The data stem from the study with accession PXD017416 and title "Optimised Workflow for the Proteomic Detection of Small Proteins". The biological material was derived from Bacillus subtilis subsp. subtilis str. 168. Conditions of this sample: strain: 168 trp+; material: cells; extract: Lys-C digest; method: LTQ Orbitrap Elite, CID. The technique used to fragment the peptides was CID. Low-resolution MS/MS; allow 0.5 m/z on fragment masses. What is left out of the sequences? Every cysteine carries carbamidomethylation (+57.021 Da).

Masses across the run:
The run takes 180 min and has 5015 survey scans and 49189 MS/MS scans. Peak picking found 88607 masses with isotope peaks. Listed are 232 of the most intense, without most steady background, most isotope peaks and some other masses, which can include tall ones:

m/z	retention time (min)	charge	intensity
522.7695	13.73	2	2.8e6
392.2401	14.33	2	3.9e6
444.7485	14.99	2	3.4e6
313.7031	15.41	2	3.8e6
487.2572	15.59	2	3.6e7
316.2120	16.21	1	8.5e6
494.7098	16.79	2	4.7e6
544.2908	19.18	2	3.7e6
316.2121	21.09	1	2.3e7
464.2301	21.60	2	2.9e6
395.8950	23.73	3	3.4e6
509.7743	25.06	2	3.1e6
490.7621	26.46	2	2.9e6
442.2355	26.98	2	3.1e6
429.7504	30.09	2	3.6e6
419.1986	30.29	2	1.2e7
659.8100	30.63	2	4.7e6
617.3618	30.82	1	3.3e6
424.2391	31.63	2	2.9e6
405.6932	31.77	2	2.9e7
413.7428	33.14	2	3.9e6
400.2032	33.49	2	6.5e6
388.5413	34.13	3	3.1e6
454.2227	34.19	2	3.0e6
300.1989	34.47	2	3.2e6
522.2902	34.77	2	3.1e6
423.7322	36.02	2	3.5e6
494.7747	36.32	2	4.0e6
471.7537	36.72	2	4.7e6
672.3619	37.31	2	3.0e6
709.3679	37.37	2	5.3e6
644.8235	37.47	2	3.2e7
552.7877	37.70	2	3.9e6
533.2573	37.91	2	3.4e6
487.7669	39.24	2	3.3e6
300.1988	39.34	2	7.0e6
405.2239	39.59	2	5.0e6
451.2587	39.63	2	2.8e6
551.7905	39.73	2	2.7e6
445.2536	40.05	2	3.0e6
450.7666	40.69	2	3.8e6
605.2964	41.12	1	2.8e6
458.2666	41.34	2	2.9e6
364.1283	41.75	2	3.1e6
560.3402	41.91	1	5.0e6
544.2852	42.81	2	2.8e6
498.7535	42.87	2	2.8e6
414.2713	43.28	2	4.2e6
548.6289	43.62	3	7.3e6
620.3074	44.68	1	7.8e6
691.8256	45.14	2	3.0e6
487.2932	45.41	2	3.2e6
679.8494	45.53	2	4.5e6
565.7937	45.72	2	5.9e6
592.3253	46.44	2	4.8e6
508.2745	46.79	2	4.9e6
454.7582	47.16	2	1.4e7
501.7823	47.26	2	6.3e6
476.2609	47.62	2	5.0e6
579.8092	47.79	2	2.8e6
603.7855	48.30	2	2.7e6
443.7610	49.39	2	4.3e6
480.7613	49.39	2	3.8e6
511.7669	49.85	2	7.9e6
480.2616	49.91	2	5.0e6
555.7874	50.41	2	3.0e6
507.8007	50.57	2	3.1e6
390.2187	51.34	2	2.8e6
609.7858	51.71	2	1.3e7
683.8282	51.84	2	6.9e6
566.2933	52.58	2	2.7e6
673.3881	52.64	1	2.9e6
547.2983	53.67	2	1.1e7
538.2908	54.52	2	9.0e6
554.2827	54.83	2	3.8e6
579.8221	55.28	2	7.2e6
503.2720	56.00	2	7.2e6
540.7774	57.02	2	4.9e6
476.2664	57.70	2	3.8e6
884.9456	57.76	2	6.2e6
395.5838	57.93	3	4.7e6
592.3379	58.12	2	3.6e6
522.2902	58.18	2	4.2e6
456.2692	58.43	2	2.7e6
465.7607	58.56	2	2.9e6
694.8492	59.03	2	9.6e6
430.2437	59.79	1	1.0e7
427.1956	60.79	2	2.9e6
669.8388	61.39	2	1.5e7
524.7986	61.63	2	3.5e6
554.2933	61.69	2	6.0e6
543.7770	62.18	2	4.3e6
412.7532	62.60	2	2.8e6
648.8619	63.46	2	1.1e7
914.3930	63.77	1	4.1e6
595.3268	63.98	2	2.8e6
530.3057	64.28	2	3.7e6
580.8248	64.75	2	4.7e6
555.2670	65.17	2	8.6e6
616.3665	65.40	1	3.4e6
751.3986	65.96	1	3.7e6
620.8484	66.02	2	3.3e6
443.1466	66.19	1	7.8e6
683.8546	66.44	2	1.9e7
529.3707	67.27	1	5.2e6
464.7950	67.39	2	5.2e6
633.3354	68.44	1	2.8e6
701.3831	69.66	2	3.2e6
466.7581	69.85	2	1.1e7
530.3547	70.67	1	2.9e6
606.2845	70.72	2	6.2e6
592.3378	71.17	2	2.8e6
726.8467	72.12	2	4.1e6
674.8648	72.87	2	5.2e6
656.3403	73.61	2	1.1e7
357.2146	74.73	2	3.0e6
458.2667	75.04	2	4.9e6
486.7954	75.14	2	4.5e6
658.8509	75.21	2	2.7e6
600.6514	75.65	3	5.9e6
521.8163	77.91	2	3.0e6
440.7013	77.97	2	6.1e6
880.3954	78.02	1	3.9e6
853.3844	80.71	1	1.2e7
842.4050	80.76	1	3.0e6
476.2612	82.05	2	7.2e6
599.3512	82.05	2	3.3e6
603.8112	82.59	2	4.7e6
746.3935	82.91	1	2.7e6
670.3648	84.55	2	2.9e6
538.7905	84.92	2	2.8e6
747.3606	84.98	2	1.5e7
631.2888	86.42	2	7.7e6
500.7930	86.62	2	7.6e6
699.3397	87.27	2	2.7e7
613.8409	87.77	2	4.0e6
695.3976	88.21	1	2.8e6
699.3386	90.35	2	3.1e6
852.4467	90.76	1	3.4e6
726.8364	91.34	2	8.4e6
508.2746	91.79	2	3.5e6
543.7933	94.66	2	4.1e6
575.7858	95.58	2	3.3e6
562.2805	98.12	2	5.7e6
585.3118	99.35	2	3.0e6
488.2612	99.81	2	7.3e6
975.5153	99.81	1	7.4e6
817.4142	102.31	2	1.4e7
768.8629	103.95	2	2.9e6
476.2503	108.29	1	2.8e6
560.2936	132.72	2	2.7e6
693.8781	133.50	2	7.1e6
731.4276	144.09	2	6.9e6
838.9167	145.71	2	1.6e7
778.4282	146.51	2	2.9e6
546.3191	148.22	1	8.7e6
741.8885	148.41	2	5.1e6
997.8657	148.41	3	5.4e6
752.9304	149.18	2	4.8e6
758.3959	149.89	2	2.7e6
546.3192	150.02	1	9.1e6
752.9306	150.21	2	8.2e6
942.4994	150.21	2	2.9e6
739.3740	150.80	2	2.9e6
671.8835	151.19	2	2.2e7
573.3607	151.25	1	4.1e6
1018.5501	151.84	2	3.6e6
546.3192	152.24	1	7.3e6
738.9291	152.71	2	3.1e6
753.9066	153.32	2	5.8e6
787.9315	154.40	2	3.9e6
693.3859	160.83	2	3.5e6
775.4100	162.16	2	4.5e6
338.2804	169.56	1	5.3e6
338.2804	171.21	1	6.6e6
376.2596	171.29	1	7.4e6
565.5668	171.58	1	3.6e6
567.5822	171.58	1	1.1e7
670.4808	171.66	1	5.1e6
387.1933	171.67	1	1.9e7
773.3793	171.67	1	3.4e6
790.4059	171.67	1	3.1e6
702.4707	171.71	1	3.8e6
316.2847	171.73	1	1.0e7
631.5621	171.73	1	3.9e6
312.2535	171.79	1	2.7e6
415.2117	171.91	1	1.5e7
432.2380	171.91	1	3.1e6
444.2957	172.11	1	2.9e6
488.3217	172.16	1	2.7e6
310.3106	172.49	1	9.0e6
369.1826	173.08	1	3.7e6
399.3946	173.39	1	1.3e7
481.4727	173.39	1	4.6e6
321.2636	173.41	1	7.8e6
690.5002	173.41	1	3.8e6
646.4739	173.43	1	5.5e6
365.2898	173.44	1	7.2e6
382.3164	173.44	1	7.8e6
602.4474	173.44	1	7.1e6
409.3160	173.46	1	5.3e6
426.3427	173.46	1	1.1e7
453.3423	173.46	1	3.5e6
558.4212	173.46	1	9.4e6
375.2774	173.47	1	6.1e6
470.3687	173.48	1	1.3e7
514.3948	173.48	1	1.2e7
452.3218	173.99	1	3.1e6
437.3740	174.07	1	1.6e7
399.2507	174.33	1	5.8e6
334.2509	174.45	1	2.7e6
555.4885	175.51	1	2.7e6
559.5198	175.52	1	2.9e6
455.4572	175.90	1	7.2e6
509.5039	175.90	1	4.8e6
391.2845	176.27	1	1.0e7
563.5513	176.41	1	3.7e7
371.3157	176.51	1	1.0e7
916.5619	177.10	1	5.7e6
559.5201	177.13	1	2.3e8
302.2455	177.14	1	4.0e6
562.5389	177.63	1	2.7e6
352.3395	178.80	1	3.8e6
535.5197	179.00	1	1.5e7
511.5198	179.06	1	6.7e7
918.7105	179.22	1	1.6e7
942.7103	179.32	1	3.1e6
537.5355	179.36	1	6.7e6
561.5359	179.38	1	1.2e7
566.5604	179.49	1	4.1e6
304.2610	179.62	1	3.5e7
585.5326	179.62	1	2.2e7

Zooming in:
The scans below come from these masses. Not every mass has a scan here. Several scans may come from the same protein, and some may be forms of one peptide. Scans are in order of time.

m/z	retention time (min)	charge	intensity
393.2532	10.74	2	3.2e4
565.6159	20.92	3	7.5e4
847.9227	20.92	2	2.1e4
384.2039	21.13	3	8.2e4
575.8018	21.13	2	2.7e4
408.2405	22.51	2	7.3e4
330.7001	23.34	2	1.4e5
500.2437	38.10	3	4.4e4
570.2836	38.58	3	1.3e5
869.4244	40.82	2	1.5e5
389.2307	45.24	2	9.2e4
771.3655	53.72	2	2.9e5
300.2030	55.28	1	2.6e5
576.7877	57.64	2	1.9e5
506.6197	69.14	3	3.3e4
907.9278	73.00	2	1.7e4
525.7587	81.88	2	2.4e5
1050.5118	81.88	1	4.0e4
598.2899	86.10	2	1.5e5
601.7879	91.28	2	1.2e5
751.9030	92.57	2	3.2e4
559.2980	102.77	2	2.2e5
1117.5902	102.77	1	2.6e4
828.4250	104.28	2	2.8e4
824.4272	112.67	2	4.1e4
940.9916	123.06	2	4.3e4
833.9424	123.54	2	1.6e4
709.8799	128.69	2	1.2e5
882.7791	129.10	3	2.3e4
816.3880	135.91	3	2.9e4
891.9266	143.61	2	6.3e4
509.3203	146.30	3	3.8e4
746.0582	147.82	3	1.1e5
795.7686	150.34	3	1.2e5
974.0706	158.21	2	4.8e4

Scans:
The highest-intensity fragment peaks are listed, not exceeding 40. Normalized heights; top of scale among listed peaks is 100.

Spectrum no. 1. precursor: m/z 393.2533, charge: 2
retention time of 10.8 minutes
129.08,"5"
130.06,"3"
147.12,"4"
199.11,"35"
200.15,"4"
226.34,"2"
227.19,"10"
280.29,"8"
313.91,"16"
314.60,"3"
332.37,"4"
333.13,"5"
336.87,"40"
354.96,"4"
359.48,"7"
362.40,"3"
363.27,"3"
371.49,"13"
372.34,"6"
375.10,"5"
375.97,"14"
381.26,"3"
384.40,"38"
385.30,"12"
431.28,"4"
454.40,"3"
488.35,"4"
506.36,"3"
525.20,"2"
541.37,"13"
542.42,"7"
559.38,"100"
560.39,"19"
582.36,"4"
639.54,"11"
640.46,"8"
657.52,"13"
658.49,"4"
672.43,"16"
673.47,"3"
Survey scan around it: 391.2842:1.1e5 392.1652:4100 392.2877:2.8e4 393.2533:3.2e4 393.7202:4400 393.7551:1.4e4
Fragment matches: 147.12 is y1, 332.37 is y4, 488.35 is y5, 559.38 is y6, 672.43 is y7, 336.87 is y7²⁺, 227.19 is b2, 454.40 is b4, 582.36 is b6, 639.54 is b7, 129.08 is y1-H2O, 541.37 is y6-H2O, 199.11 is a2, 384.40 is parent-H2O²⁺, 560.39 is y6 isotope, 673.47 is y7 isotope
Rank 1: LLARAGGK
Confidence: high, 99%

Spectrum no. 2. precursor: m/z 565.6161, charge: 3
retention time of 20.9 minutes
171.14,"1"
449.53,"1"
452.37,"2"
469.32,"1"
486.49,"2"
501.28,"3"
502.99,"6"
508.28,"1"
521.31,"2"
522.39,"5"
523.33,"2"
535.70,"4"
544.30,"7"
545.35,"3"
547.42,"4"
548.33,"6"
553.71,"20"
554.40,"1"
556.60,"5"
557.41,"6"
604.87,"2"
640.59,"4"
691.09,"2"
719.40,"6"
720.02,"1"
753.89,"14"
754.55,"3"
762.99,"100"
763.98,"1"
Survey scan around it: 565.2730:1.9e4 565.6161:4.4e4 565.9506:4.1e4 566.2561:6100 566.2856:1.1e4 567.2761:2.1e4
Fragment matches: 604.87 is y10²⁺, 640.59 is y11²⁺, 691.09 is y12²⁺, 719.40 is y13²⁺, 762.99 is y14²⁺, 171.14 is b2, 753.89 is y14-H2O²⁺
Rank 1: AVSGTAYTAPRNETEK
Confidence: fairly high, 90%

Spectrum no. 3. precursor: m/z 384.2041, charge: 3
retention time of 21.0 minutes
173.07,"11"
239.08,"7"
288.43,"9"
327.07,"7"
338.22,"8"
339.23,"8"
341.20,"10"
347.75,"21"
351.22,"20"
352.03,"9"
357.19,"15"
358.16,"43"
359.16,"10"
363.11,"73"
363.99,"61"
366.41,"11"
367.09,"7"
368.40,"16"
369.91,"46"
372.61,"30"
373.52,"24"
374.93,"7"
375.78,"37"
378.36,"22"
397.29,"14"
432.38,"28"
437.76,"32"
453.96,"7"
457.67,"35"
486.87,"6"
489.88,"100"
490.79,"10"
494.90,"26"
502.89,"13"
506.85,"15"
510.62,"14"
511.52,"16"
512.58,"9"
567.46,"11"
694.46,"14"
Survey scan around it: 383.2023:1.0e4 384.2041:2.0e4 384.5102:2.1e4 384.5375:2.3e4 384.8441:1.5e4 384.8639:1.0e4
Fragment matches: 358.16 is y3, 375.78 is y6²⁺, 432.38 is y7²⁺, 489.88 is y8²⁺, 327.07 is y8³⁺, 173.07 is b1, 694.46 is b5, 347.75 is b5²⁺, 397.29 is b6²⁺, 502.89 is b8²⁺, 341.20 is y3-NH3, 378.36 is parent-H2O³⁺, 359.16 is y3 isotope
Rank 1: (carb)-EDIRHVPNK
Confidence: medium, 80%

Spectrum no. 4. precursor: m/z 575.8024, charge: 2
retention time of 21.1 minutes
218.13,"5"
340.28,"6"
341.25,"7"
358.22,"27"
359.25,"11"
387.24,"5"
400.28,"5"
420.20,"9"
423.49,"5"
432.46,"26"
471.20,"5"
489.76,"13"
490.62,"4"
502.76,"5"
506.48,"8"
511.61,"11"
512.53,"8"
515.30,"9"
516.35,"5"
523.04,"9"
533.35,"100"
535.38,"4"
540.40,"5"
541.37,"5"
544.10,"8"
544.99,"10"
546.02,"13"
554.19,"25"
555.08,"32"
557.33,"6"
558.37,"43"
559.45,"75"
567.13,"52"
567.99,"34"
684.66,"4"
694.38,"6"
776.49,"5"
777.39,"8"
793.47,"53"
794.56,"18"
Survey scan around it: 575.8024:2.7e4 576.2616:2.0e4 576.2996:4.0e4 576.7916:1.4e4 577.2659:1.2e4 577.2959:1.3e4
Fragment matches: 358.22 is y3, 432.46 is y7²⁺, 489.76 is y8²⁺, 557.33 is b4, 694.38 is b5, 793.47 is b6, 340.28 is y3-H2O, 341.25 is y3-NH3, 540.40 is b4-NH3, 776.49 is b6-NH3, 567.13 is parent-H2O²⁺, 794.56 is b6 isotope
Rank 1: (carb)-EDIRHVPNK
Confidence: medium, 80%

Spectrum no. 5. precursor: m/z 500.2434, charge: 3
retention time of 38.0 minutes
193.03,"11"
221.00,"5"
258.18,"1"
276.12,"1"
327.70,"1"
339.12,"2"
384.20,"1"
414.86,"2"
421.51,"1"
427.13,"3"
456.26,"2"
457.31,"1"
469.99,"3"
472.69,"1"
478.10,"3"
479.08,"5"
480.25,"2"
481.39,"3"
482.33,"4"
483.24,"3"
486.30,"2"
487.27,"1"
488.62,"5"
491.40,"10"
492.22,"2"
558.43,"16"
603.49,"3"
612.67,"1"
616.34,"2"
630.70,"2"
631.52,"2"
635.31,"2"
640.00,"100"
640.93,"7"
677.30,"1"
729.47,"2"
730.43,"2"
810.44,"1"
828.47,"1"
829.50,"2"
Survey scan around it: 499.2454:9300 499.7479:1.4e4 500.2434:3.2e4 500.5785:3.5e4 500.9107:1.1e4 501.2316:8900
Fragment matches: 558.43 is y9²⁺, 640.00 is y10²⁺, 427.13 is y10³⁺, 221.00 is b2, 193.03 is a2
Rank 1: GYYNRPELTEEK
Confidence: fairly high, 90%

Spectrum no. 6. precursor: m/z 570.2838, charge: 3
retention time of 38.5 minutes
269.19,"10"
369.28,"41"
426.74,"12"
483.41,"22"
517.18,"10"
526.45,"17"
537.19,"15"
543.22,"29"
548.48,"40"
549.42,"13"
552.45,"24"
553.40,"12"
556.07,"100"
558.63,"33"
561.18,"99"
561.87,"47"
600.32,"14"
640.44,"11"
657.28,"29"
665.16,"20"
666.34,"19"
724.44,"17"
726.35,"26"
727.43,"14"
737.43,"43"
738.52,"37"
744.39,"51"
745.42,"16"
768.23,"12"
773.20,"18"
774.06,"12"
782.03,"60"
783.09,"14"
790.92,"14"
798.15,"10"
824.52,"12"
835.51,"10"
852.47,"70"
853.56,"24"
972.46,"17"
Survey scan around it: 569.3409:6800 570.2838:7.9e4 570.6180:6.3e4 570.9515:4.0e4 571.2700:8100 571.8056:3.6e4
Fragment matches: 537.19 is y4, 269.19 is y4²⁺, 666.34 is y5, 737.43 is y6, 369.28 is y6²⁺, 852.47 is y7, 426.74 is y7²⁺, 483.41 is y8²⁺, 543.22 is b5, 600.32 is b6, 657.28 is b7, 744.39 is b8, 972.46 is b10, 665.16 is b13²⁺, 782.03 is b15²⁺, 726.35 is b8-H2O, 727.43 is b8-H2O isotope, 745.42 is b8 isotope, 853.56 is y7 isotope
Rank 1: (carb)-RNASAGGSLDAERFSK
Confidence: medium, 70%

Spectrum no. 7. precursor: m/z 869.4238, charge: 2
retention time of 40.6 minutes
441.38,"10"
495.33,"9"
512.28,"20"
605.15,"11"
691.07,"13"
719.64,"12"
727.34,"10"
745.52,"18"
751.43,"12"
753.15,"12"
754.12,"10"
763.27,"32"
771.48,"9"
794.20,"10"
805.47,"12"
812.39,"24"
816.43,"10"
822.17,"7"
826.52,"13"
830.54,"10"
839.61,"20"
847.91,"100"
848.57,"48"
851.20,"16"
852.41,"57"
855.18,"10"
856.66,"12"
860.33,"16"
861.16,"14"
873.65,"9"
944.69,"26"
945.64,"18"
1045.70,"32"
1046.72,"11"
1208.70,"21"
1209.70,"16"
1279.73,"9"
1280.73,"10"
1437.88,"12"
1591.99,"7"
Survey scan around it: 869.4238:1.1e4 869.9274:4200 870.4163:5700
Against scan 2, this peptide measures about 43.01 Da heavier. Recurring here: scan 2's y10²⁺, y12²⁺, y13²⁺ and y14²⁺.
Fragment matches: 873.65 is y7, 944.69 is y8, 1045.70 is y9, 1208.70 is y10, 605.15 is y10²⁺, 1279.73 is y11, 691.07 is y12²⁺, 1437.88 is y13, 719.64 is y13²⁺, 763.27 is y14²⁺, 1591.99 is b15, 856.66 is y7-NH3, 441.38 is b5-H2O, 512.28 is b6-H2O, 860.33 is parent-H2O²⁺, 945.64 is y8 isotope, 1046.72 is y9 isotope, 1209.70 is y10 isotope
Rank 1: (carb)-AVSGTAYTAPRNETEK
Confidence: fairly high, 85%

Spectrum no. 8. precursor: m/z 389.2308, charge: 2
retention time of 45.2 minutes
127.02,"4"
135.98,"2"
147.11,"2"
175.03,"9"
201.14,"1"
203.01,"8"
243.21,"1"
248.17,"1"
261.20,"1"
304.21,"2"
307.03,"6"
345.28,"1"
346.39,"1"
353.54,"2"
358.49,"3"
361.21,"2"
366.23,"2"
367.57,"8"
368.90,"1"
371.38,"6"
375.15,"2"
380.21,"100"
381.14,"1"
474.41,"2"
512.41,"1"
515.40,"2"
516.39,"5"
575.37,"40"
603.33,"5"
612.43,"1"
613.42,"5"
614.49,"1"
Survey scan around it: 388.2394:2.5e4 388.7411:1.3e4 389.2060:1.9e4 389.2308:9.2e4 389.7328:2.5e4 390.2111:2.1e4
Fragment matches: 361.21 is y3, 474.41 is y4, 575.37 is y5, 203.01 is b2, 613.42 is b6-H2O, 175.03 is a2, 603.33 is a6, 380.21 is parent-H2O²⁺, 614.49 is b6-H2O isotope
Rank 1: AMTLLTK
Confidence: high, 99%

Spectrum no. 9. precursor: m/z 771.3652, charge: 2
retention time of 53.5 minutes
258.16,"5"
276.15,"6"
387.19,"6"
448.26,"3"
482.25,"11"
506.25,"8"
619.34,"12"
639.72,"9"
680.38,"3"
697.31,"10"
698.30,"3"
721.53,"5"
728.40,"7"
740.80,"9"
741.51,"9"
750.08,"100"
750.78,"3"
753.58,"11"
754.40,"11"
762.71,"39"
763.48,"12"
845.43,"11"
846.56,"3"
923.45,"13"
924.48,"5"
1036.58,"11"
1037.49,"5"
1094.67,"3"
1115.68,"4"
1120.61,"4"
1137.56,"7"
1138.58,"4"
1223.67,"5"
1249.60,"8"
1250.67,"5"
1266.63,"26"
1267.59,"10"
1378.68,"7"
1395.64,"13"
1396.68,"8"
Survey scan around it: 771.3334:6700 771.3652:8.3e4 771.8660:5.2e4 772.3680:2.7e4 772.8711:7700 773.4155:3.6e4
Fragment matches: 276.15 is y2, 506.25 is y4, 619.34 is y5, 845.43 is y7, 1115.68 is y9, 639.72 is y10²⁺, 721.53 is y11²⁺, 697.31 is b5, 923.45 is b7, 1036.58 is b8, 1137.56 is b9, 1266.63 is b10, 1395.64 is b11, 258.16 is y2-H2O, 387.19 is y3-H2O, 680.38 is b5-NH3, 1120.61 is b9-NH3, 1249.60 is b10-NH3, 1378.68 is b11-NH3, 762.71 is parent-H2O²⁺, 698.30 is b5 isotope, 846.56 is y7 isotope, 924.48 is b7 isotope, 1037.49 is b8 isotope, 1138.58 is b9 isotope, 1250.67 is b10-NH3 isotope, 1267.59 is b10 isotope, 1396.68 is b11 isotope
Rank 1: (carb)-GYYNRPELTEEK
Confidence: fairly high, 90%

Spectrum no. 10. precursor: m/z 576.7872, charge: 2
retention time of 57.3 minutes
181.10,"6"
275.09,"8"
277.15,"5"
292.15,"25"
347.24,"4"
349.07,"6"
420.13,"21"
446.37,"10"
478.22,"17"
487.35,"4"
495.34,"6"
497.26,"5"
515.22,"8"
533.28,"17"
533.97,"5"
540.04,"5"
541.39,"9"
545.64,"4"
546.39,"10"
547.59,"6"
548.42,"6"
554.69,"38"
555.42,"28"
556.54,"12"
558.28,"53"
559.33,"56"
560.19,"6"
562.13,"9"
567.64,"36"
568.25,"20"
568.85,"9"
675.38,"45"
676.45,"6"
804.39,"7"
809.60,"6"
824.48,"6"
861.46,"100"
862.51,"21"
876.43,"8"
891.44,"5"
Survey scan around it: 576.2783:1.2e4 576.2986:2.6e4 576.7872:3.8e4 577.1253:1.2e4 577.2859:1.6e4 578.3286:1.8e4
Fragment matches: 675.38 is y6, 804.39 is y7, 861.46 is y8, 495.34 is y9²⁺, 292.15 is b2, 349.07 is b3, 478.22 is b4, 277.15 is y2-NH3, 446.37 is y4-H2O, 275.09 is b2-NH3, 558.28 is b5-NH3, 567.64 is parent-H2O²⁺, 676.45 is y6 isotope, 862.51 is y8 isotope
Rank 1: YQGEPNLGFK
Confidence: fairly high, 90%

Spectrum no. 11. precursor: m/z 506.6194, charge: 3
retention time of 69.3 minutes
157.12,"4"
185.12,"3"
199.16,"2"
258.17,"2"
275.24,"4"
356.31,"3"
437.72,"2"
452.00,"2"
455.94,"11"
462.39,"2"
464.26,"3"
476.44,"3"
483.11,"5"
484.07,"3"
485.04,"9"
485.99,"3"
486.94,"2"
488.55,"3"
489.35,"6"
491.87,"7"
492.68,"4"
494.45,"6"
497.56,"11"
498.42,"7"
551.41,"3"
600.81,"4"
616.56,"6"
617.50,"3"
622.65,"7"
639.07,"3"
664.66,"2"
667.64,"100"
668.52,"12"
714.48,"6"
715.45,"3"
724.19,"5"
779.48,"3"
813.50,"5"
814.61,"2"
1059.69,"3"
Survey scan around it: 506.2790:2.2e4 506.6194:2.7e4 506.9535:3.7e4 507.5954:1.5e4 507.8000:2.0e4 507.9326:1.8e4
Fragment matches: 275.24 is y2, 616.56 is y5, 779.48 is y6, 639.07 is y10²⁺, 667.64 is y11²⁺, 724.19 is y12²⁺, 185.12 is b2, 356.31 is b4, 452.00 is b8²⁺, 622.65 is b11²⁺, 258.17 is y2-NH3, 157.12 is a2, 617.50 is y5 isotope
Rank 1: ALGNNRLYILDQK
Confidence: high, 99%

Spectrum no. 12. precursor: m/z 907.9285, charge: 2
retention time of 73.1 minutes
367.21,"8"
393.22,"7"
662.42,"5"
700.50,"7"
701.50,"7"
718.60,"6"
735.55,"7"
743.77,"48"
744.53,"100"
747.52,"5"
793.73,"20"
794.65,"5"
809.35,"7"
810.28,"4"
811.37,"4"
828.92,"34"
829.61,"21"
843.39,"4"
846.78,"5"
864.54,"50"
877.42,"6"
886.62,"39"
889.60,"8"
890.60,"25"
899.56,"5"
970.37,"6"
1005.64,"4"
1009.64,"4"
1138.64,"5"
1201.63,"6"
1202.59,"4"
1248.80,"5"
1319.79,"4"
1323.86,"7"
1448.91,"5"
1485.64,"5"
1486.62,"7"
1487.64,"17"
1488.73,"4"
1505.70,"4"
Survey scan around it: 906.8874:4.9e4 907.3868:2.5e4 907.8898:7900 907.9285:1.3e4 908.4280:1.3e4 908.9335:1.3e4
Fragment matches: 367.21 is y3, 1009.64 is y9, 1323.86 is y11, 662.42 is y11²⁺, 747.52 is y13²⁺, 828.92 is y14²⁺, 393.22 is b3, 1248.80 is b10, 1319.79 is b11, 1448.91 is b12, 1505.70 is b13, 1487.64 is b13-H2O, 744.53 is b13-H2O²⁺
Rank 1: (carb)-DYAVWQSRQAAEGYK
Confidence: fairly high, 85%

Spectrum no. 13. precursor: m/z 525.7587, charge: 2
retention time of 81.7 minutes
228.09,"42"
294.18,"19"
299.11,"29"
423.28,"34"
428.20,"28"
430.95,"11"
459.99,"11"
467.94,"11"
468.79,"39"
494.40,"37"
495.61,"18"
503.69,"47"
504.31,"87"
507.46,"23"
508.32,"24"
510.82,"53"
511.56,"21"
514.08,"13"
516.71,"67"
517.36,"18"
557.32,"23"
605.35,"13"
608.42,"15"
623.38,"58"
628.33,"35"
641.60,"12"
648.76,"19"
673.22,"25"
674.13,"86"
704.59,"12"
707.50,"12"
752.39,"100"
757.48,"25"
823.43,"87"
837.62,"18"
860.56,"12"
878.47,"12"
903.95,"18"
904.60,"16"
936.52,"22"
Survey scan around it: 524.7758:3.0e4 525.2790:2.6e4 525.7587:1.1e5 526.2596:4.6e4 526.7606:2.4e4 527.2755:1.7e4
Fragment matches: 294.18 is y2, 423.28 is y3, 494.40 is y4, 623.38 is y5, 752.39 is y6, 823.43 is y7, 936.52 is y8, 468.79 is y8²⁺, 228.09 is b2, 299.11 is b3, 428.20 is b4, 557.32 is b5, 628.33 is b6, 757.48 is b7, 605.35 is y5-H2O, 516.71 is parent-H2O²⁺
Rank 1: (carb)-ALAEEAEFK
Confidence: fairly high, 90%

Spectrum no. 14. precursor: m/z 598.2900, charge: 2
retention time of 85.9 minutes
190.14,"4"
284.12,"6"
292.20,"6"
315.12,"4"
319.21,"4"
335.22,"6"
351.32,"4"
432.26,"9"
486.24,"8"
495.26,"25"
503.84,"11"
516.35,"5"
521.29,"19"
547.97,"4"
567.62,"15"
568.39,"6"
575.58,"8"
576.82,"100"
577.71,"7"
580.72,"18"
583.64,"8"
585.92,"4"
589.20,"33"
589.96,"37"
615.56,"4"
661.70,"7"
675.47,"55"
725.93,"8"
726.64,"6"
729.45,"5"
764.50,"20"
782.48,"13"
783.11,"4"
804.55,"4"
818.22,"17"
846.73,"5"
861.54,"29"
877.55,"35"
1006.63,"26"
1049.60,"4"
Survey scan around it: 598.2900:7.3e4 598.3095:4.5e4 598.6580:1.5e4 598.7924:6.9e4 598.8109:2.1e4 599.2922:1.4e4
Compared with scan 10, the neutral mass is about 43.01 Da heavier. Shared peaks include scan 10's y6, y7, y8 and y9²⁺. Moved by the same mass: scan 10's b2 to 335.22, b4 to 521.29.
Fragment matches: 351.32 is y3, 675.47 is y6, 804.55 is y7, 861.54 is y8, 495.26 is y9²⁺, 335.22 is b2, 521.29 is b4, 1049.60 is b9, 486.24 is y9-H2O²⁺, 589.20 is parent-H2O²⁺
Rank 1: (carb)-YQGEPNLGFK
Confidence: fairly high, 90%

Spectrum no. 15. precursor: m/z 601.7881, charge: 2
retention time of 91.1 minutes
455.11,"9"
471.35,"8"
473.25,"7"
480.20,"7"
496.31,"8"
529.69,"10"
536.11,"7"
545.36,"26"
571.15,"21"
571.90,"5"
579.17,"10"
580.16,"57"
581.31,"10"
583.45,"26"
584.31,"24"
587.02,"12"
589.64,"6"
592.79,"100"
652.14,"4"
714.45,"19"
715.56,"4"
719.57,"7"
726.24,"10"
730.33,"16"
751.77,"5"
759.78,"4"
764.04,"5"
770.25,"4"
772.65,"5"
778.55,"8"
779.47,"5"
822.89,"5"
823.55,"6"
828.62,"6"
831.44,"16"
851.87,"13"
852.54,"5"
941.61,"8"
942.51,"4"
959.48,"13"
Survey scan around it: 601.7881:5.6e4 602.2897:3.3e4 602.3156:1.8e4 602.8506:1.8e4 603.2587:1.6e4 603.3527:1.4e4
Fragment matches: 496.31 is y4, 583.45 is y5, 730.33 is y6, 831.44 is y7, 959.48 is y8, 473.25 is b4, 592.79 is parent-H2O²⁺
Rank 1: (carb)-TVQTFSDSFK
Confidence: medium, 80%

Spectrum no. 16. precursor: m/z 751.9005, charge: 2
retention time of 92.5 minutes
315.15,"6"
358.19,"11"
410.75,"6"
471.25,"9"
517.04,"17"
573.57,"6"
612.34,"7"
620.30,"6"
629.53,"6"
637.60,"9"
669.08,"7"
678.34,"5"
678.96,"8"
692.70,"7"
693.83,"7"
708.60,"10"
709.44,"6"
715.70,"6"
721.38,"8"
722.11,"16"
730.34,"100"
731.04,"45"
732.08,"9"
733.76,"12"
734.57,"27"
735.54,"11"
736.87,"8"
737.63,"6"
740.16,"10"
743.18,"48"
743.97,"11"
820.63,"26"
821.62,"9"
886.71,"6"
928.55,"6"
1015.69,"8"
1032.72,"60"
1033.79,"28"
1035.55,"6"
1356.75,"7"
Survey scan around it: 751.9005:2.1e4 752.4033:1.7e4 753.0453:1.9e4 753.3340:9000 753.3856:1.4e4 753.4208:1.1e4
Fragment matches: 820.63 is y6, 410.75 is y6²⁺, 1032.72 is y8, 517.04 is y8²⁺, 573.57 is y9²⁺, 637.60 is y10²⁺, 358.19 is b3, 471.25 is b4, 1356.75 is b11, 678.96 is b11²⁺, 1015.69 is y8-NH3, 743.18 is parent-H2O²⁺, 821.62 is y6 isotope, 1033.79 is y8 isotope
Rank 1: (carb)-GEQLPDLRLQYK
Confidence: very low, 30%

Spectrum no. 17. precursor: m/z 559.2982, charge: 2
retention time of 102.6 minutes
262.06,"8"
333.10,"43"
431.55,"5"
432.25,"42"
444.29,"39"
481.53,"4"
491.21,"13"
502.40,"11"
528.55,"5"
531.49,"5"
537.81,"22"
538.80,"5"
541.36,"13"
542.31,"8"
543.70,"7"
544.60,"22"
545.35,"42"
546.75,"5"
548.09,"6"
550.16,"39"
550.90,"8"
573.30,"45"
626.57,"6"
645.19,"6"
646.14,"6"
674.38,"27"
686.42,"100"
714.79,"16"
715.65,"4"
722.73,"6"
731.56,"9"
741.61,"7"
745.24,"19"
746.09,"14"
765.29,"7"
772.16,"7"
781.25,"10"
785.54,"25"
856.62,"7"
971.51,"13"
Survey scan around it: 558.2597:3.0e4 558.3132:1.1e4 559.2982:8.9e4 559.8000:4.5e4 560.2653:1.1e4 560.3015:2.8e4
Fragment matches: 444.29 is y4, 573.30 is y5, 686.42 is y6, 785.54 is y7, 856.62 is y8, 502.40 is y9²⁺, 262.06 is b2, 333.10 is b3, 432.25 is b4, 545.35 is b5, 674.38 is b6, 971.51 is b9, 550.16 is parent-H2O²⁺
Rank 1: (carb)-AFAVIEPAEK
Confidence: fairly high, 90%

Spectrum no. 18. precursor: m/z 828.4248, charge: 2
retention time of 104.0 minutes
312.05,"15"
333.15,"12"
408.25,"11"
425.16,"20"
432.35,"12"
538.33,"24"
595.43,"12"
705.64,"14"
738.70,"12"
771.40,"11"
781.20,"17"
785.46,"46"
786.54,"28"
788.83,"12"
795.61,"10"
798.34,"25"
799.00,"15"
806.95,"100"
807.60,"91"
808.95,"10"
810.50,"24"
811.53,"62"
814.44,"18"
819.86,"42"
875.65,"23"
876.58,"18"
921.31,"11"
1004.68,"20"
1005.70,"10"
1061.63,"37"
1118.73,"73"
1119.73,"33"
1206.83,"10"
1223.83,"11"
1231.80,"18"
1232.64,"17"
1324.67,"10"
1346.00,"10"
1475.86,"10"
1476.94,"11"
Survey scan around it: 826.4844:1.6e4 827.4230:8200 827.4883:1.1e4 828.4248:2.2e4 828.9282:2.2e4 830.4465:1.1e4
Fragment matches: 333.15 is y3, 432.35 is y4, 705.64 is y7, 875.65 is y9, 1004.68 is y10, 1061.63 is y11, 1118.73 is y12, 1231.80 is y13, 1475.86 is y15, 738.70 is y15²⁺, 312.05 is b2, 425.16 is b3, 538.33 is b4, 595.43 is b5, 781.20 is b7, 810.50 is a8, 819.86 is parent-H2O²⁺, 1005.70 is y10 isotope, 1119.73 is y12 isotope, 1232.64 is y13 isotope, 1476.94 is y15 isotope
Rank 1: (carb)-HMLIGGEGLSSVVADK
Confidence: fairly high, 85%

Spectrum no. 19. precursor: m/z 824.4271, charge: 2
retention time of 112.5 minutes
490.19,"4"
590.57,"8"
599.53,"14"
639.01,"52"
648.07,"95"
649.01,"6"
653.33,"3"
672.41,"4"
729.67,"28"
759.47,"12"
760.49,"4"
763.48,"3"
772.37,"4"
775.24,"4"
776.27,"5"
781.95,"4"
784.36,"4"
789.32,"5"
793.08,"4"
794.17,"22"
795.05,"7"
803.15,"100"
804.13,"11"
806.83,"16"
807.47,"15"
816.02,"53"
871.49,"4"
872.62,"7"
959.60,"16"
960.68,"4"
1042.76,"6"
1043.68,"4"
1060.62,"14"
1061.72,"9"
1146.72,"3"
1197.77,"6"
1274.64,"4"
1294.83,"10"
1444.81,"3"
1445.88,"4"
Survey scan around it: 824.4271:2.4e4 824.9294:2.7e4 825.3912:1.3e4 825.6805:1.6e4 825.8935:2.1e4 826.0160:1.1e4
Fragment matches: 672.41 is y7, 759.47 is y8, 872.62 is y9, 959.60 is y10, 1060.62 is y11, 1197.77 is y12, 599.53 is y12²⁺, 1294.83 is y13, 648.07 is y13²⁺, 729.67 is y14²⁺, 776.27 is b6, 1274.64 is b11, 1444.81 is b13, 1042.76 is y11-H2O, 590.57 is y12-H2O²⁺, 639.01 is y13-H2O²⁺, 871.49 is b7-H2O, 760.49 is y8 isotope, 960.68 is y10 isotope, 1061.72 is y11 isotope
Rank 1: (carb)-FYPHTSISNLAGIGK
Confidence: fairly high, 85%

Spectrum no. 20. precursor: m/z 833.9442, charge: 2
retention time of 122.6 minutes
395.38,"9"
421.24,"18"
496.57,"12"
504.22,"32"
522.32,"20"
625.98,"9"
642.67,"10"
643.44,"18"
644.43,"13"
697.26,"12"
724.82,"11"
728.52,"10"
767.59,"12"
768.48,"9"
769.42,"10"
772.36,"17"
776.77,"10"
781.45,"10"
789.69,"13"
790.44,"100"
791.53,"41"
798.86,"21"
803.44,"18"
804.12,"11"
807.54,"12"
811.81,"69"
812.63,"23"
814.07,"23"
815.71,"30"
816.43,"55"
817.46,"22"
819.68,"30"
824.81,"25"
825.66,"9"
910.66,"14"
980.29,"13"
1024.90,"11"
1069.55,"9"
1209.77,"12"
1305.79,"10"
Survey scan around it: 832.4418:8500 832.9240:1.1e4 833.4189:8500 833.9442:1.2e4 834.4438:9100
Fragment matches: 697.26 is y7, 910.66 is y10, 1209.77 is y13, 1305.79 is y14-NH3
Rank 1: ETNIDALAAALGSVHGK
Confidence: fairly high, 90%

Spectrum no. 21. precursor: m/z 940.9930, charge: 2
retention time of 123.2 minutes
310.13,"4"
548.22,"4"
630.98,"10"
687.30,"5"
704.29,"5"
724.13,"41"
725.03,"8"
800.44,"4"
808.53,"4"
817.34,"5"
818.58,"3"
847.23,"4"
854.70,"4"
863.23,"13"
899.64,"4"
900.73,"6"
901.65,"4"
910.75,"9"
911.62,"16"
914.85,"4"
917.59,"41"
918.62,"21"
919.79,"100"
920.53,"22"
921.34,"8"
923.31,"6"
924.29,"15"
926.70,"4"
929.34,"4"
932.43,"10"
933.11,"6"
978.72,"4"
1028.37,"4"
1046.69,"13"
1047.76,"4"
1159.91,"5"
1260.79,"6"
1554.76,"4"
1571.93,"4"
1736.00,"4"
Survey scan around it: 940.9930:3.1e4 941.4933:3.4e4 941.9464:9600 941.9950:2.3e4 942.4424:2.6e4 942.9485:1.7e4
Fragment matches: 310.13 is y2, 917.59 is y7, 1046.69 is y8, 1260.79 is y10, 630.98 is y10²⁺, 724.13 is y12²⁺, 863.23 is y14²⁺, 1571.93 is b13, 899.64 is y7-H2O, 704.29 is b6-H2O, 817.34 is b7-H2O, 1554.76 is b13-NH3, 918.62 is y7 isotope, 1047.76 is y8 isotope
Rank 1: (carb)-LYDGETLEPLRIQYK
Confidence: fairly high, 85%

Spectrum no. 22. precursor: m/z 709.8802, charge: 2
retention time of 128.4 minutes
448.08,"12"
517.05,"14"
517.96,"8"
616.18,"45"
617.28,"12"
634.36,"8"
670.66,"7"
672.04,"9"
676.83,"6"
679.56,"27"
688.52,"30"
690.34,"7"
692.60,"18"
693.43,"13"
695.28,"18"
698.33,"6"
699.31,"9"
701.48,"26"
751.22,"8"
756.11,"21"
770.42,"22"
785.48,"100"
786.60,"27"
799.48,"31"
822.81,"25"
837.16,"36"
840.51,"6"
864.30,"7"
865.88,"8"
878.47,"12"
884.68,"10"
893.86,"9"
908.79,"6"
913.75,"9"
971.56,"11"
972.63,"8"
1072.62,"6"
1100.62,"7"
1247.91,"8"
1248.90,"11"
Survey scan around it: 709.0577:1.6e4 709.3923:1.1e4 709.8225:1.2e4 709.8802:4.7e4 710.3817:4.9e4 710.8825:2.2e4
Fragment matches: 688.52 is y6, 785.48 is y7, 884.68 is y8, 971.56 is y9, 1100.62 is y10, 1247.91 is y11, 448.08 is b3, 634.36 is b5, 1072.62 is b9, 517.05 is b4-H2O, 616.18 is b5-H2O, 786.60 is y7 isotope, 972.63 is y9 isotope
Rank 1: (carb)-QFESVPELVSLK
Confidence: fairly high, 90%

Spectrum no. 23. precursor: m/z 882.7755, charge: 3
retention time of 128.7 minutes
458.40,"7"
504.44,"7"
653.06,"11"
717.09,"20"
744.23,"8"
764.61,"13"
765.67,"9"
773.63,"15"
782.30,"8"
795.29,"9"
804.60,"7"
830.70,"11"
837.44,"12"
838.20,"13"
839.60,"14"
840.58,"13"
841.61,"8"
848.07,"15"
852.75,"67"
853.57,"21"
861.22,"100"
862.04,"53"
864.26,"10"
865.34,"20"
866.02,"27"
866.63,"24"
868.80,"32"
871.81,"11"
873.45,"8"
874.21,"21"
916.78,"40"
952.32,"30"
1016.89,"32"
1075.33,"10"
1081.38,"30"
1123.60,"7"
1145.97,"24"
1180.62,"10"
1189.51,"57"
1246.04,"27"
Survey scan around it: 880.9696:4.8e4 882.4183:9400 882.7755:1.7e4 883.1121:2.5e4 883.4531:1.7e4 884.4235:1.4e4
Fragment matches: 504.44 is y4, 653.06 is y11²⁺, 717.09 is y12²⁺, 773.63 is y13²⁺, 837.44 is y14²⁺, 916.78 is y16²⁺, 952.32 is y17²⁺, 1016.89 is y18²⁺, 1081.38 is y19²⁺, 1145.97 is y20²⁺, 1189.51 is y21²⁺, 1246.04 is y22²⁺, 744.23 is b6, 866.63 is b15²⁺
Rank 1: (carb)-LLSEEEAASQIQQFNPGRTPYPK
Confidence: medium, 75%

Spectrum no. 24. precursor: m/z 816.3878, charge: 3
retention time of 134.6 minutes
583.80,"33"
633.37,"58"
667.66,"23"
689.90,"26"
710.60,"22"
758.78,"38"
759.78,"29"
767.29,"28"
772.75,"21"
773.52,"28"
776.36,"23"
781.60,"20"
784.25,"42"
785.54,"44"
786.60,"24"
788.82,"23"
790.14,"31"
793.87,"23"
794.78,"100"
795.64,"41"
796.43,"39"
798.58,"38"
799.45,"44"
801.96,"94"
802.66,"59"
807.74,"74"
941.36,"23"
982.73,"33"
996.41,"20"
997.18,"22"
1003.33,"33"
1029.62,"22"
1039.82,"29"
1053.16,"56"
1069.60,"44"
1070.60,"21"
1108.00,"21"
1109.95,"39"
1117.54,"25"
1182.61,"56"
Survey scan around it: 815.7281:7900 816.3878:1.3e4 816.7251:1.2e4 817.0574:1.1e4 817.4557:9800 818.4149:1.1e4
Fragment matches: 982.73 is y8, 1069.60 is y9, 1182.61 is y10, 767.29 is y13²⁺, 941.36 is y16²⁺, 1053.16 is y18²⁺, 1109.95 is y19²⁺, 1029.62 is b9, 583.80 is b10²⁺, 633.37 is b11²⁺, 689.90 is b12²⁺, 1108.00 is b19²⁺, 773.52 is a7, 1070.60 is y9 isotope
Rank 1: (carb)-EGISHSFIDHVLSEQEYAQSK
Confidence: medium, 70%

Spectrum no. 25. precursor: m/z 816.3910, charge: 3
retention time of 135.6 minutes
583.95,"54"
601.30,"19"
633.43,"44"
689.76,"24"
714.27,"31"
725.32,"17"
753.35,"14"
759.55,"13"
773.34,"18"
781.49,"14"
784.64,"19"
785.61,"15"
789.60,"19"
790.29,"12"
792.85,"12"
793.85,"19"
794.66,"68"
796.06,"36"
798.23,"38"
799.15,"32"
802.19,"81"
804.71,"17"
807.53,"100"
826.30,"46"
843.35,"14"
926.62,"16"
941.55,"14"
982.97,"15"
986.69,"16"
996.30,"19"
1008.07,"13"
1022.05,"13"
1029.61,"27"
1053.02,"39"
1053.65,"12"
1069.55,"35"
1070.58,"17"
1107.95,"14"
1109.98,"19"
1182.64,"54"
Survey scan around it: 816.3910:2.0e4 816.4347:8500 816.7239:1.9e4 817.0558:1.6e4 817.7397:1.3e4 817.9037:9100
Fragment matches: 725.32 is y6, 1069.55 is y9, 1182.64 is y10, 1053.02 is y18²⁺, 1109.98 is y19²⁺, 1029.61 is b9, 583.95 is b10²⁺, 633.43 is b11²⁺, 689.76 is b12²⁺, 798.23 is b14²⁺, 926.62 is b16²⁺, 1008.07 is b17²⁺, 1107.95 is b19²⁺, 1070.58 is y9 isotope
Rank 1: (carb)-EGISHSFIDHVLSEQEYAQSK
Confidence: medium, 70%

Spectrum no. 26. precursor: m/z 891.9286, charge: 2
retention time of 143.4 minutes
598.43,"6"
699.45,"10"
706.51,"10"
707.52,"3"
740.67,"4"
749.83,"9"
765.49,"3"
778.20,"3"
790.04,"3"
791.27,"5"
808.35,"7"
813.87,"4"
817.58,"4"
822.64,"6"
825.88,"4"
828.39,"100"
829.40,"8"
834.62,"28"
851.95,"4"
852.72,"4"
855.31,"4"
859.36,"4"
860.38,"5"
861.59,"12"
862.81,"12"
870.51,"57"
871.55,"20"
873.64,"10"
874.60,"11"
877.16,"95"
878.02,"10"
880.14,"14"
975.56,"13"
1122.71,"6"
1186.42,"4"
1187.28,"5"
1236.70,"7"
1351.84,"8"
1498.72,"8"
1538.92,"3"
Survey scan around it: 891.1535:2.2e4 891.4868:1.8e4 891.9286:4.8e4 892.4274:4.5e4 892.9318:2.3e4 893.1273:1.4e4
Fragment matches: 598.43 is y6, 699.45 is y7, 828.39 is y8, 975.56 is y9, 1122.71 is y10, 1236.70 is y11, 1351.84 is y12, 1498.72 is y13, 749.83 is y13²⁺, 808.35 is b7, 791.27 is b7-NH3, 829.40 is y8 isotope
Rank 1: (carb)-AGIFDNFFETGGHSLK
Confidence: medium, 80%

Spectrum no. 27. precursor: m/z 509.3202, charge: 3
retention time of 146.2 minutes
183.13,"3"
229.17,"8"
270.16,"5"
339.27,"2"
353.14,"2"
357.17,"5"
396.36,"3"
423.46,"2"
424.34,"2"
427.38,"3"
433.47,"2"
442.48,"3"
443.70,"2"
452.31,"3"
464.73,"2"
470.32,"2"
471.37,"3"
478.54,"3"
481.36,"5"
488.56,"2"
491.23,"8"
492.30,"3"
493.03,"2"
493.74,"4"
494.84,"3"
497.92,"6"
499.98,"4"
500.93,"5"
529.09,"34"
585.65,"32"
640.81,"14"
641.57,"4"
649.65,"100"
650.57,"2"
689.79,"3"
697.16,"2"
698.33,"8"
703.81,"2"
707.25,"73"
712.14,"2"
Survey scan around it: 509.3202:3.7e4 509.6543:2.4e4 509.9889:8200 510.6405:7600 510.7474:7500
Fragment matches: 529.09 is y9²⁺, 585.65 is y10²⁺, 649.65 is y11²⁺, 707.25 is y12²⁺, 229.17 is b2, 357.17 is b3, 470.32 is b4, 452.31 is b4-H2O, 640.81 is y11-NH3²⁺ or y11-H2O²⁺
Rank 1: IDQLPLFRIGLIK
Confidence: high, 99%

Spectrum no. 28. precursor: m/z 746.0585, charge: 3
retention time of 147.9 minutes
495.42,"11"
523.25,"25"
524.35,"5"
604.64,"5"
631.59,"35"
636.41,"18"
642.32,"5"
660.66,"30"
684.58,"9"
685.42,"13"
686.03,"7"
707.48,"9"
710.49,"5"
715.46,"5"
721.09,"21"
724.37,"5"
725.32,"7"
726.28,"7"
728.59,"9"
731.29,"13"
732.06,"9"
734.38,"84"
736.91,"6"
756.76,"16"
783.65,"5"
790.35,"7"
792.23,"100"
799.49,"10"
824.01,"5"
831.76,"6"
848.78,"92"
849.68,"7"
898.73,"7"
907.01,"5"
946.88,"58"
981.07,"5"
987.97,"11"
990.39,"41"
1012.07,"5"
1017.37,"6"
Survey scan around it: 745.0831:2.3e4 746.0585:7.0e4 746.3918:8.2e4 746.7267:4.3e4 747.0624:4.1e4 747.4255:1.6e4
Fragment matches: 684.58 is y6, 799.49 is y7, 685.42 is y12²⁺, 721.09 is y13²⁺, 756.76 is y14²⁺, 792.23 is y15²⁺, 848.78 is y16²⁺, 946.88 is y18²⁺, 631.59 is y18³⁺, 990.39 is y19²⁺, 660.66 is y19³⁺, 725.32 is b7, 523.25 is b5-H2O, 636.41 is b6-H2O, 707.48 is b7-H2O
Rank 1: EQSPVIAAASDRLVDYLGGFK
Confidence: high, 99%

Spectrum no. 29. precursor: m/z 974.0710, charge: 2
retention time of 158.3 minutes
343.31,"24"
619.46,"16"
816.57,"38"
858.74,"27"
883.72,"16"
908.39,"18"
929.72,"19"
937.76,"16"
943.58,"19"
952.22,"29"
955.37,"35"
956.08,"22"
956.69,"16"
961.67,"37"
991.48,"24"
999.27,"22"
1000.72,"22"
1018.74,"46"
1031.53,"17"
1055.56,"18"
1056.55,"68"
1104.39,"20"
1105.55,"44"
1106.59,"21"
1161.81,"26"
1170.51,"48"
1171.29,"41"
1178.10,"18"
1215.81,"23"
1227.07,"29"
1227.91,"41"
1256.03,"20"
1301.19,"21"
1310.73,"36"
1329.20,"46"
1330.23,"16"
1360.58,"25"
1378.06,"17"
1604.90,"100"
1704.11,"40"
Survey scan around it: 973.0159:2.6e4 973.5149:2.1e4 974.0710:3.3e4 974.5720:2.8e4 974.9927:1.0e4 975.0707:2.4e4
Fragment matches: 343.31 is y3, 619.46 is y5, 961.67 is y8, 1018.74 is y9, 816.57 is b7, 929.72 is b8, 1215.81 is b11, 1604.90 is b14, 1704.11 is b15, 943.58 is y8-H2O, 1000.72 is y9-H2O
Rank 1: (carb)-QIFASLLLGQTLYIVPK
Confidence: low, 40%

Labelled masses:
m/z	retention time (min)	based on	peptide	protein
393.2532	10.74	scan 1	LLARAGGK	srfAA
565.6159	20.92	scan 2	AVSGTAYTAPRNETEK	srfAA
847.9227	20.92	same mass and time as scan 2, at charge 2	AVSGTAYTAPRNETEK	srfAA
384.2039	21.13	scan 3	(carb)-EDIRHVPNK (uncertain)	srfAA, if the peptide is right
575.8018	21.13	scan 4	(carb)-EDIRHVPNK (uncertain)	srfAA, if the peptide is right
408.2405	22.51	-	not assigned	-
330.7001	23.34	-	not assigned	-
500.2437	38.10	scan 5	GYYNRPELTEEK	srfAA
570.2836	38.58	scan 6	(carb)-RNASAGGSLDAERFSK (uncertain)	srfAA, if the peptide is right
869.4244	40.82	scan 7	(carb)-AVSGTAYTAPRNETEK	srfAA
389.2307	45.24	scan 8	AMTLLTK	srfAA
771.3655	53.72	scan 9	(carb)-GYYNRPELTEEK	srfAA
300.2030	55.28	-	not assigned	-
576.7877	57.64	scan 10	YQGEPNLGFK	iolJ
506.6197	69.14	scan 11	ALGNNRLYILDQK	srfAA
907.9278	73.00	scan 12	(carb)-DYAVWQSRQAAEGYK	srfAA
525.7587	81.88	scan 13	(carb)-ALAEEAEFK	srfAA
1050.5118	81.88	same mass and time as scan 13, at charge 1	(carb)-ALAEEAEFK	srfAA
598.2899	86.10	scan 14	(carb)-YQGEPNLGFK	iolJ
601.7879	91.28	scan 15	(carb)-TVQTFSDSFK (uncertain)	srfAA, if the peptide is right
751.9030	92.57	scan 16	(carb)-GEQLPDLRLQYK (only a guess)	srfAA, if the peptide is right
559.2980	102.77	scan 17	(carb)-AFAVIEPAEK	srfAA
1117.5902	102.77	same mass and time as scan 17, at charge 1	(carb)-AFAVIEPAEK	srfAA
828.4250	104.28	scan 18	(carb)-HMLIGGEGLSSVVADK	srfAA
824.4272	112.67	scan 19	(carb)-FYPHTSISNLAGIGK	srfAA
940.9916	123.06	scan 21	(carb)-LYDGETLEPLRIQYK	srfAA
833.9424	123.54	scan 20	ETNIDALAAALGSVHGK	iolJ
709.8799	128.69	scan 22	(carb)-QFESVPELVSLK	srfAA
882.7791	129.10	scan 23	(carb)-LLSEEEAASQIQQFNPGRTPYPK (uncertain)	srfAA, if the peptide is right
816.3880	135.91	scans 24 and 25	(carb)-EGISHSFIDHVLSEQEYAQSK (uncertain)	srfAA, if the peptide is right
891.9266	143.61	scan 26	(carb)-AGIFDNFFETGGHSLK (uncertain)	srfAA, if the peptide is right
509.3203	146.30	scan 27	IDQLPLFRIGLIK	srfAA
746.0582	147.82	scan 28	EQSPVIAAASDRLVDYLGGFK	iolJ
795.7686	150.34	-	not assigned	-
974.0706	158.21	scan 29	(carb)-QIFASLLLGQTLYIVPK (only a guess)	srfAA, if the peptide is right

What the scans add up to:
- Scans 1, 2, 5, 7, 8, 9, 11, 12, 13, 17, 18, 19, 21, 22 and 27: 13 peptides of Surfactin synthase subunit 1 (srfAA, P27206). These scans cover residues 21-35, 202-213, 446-453, 719-734, 782-794, 963-978, 1009-1015, 1049-1058, 1220-1234, 1614-1622, 1857-1868, 2200-2212 and 2244-2258 of its 3587 residues. Scans 3, 4, 6, 15, 16, 23, 24, 25, 26 and 29 may belong here too.
- Scans 10, 14, 20 and 28: 3 peptides of 6-phospho-5-dehydro-2-deoxy-D-gluconate aldolase (iolJ, P42420). These scans cover residues 41-61 and 166-192 of its 290 residues.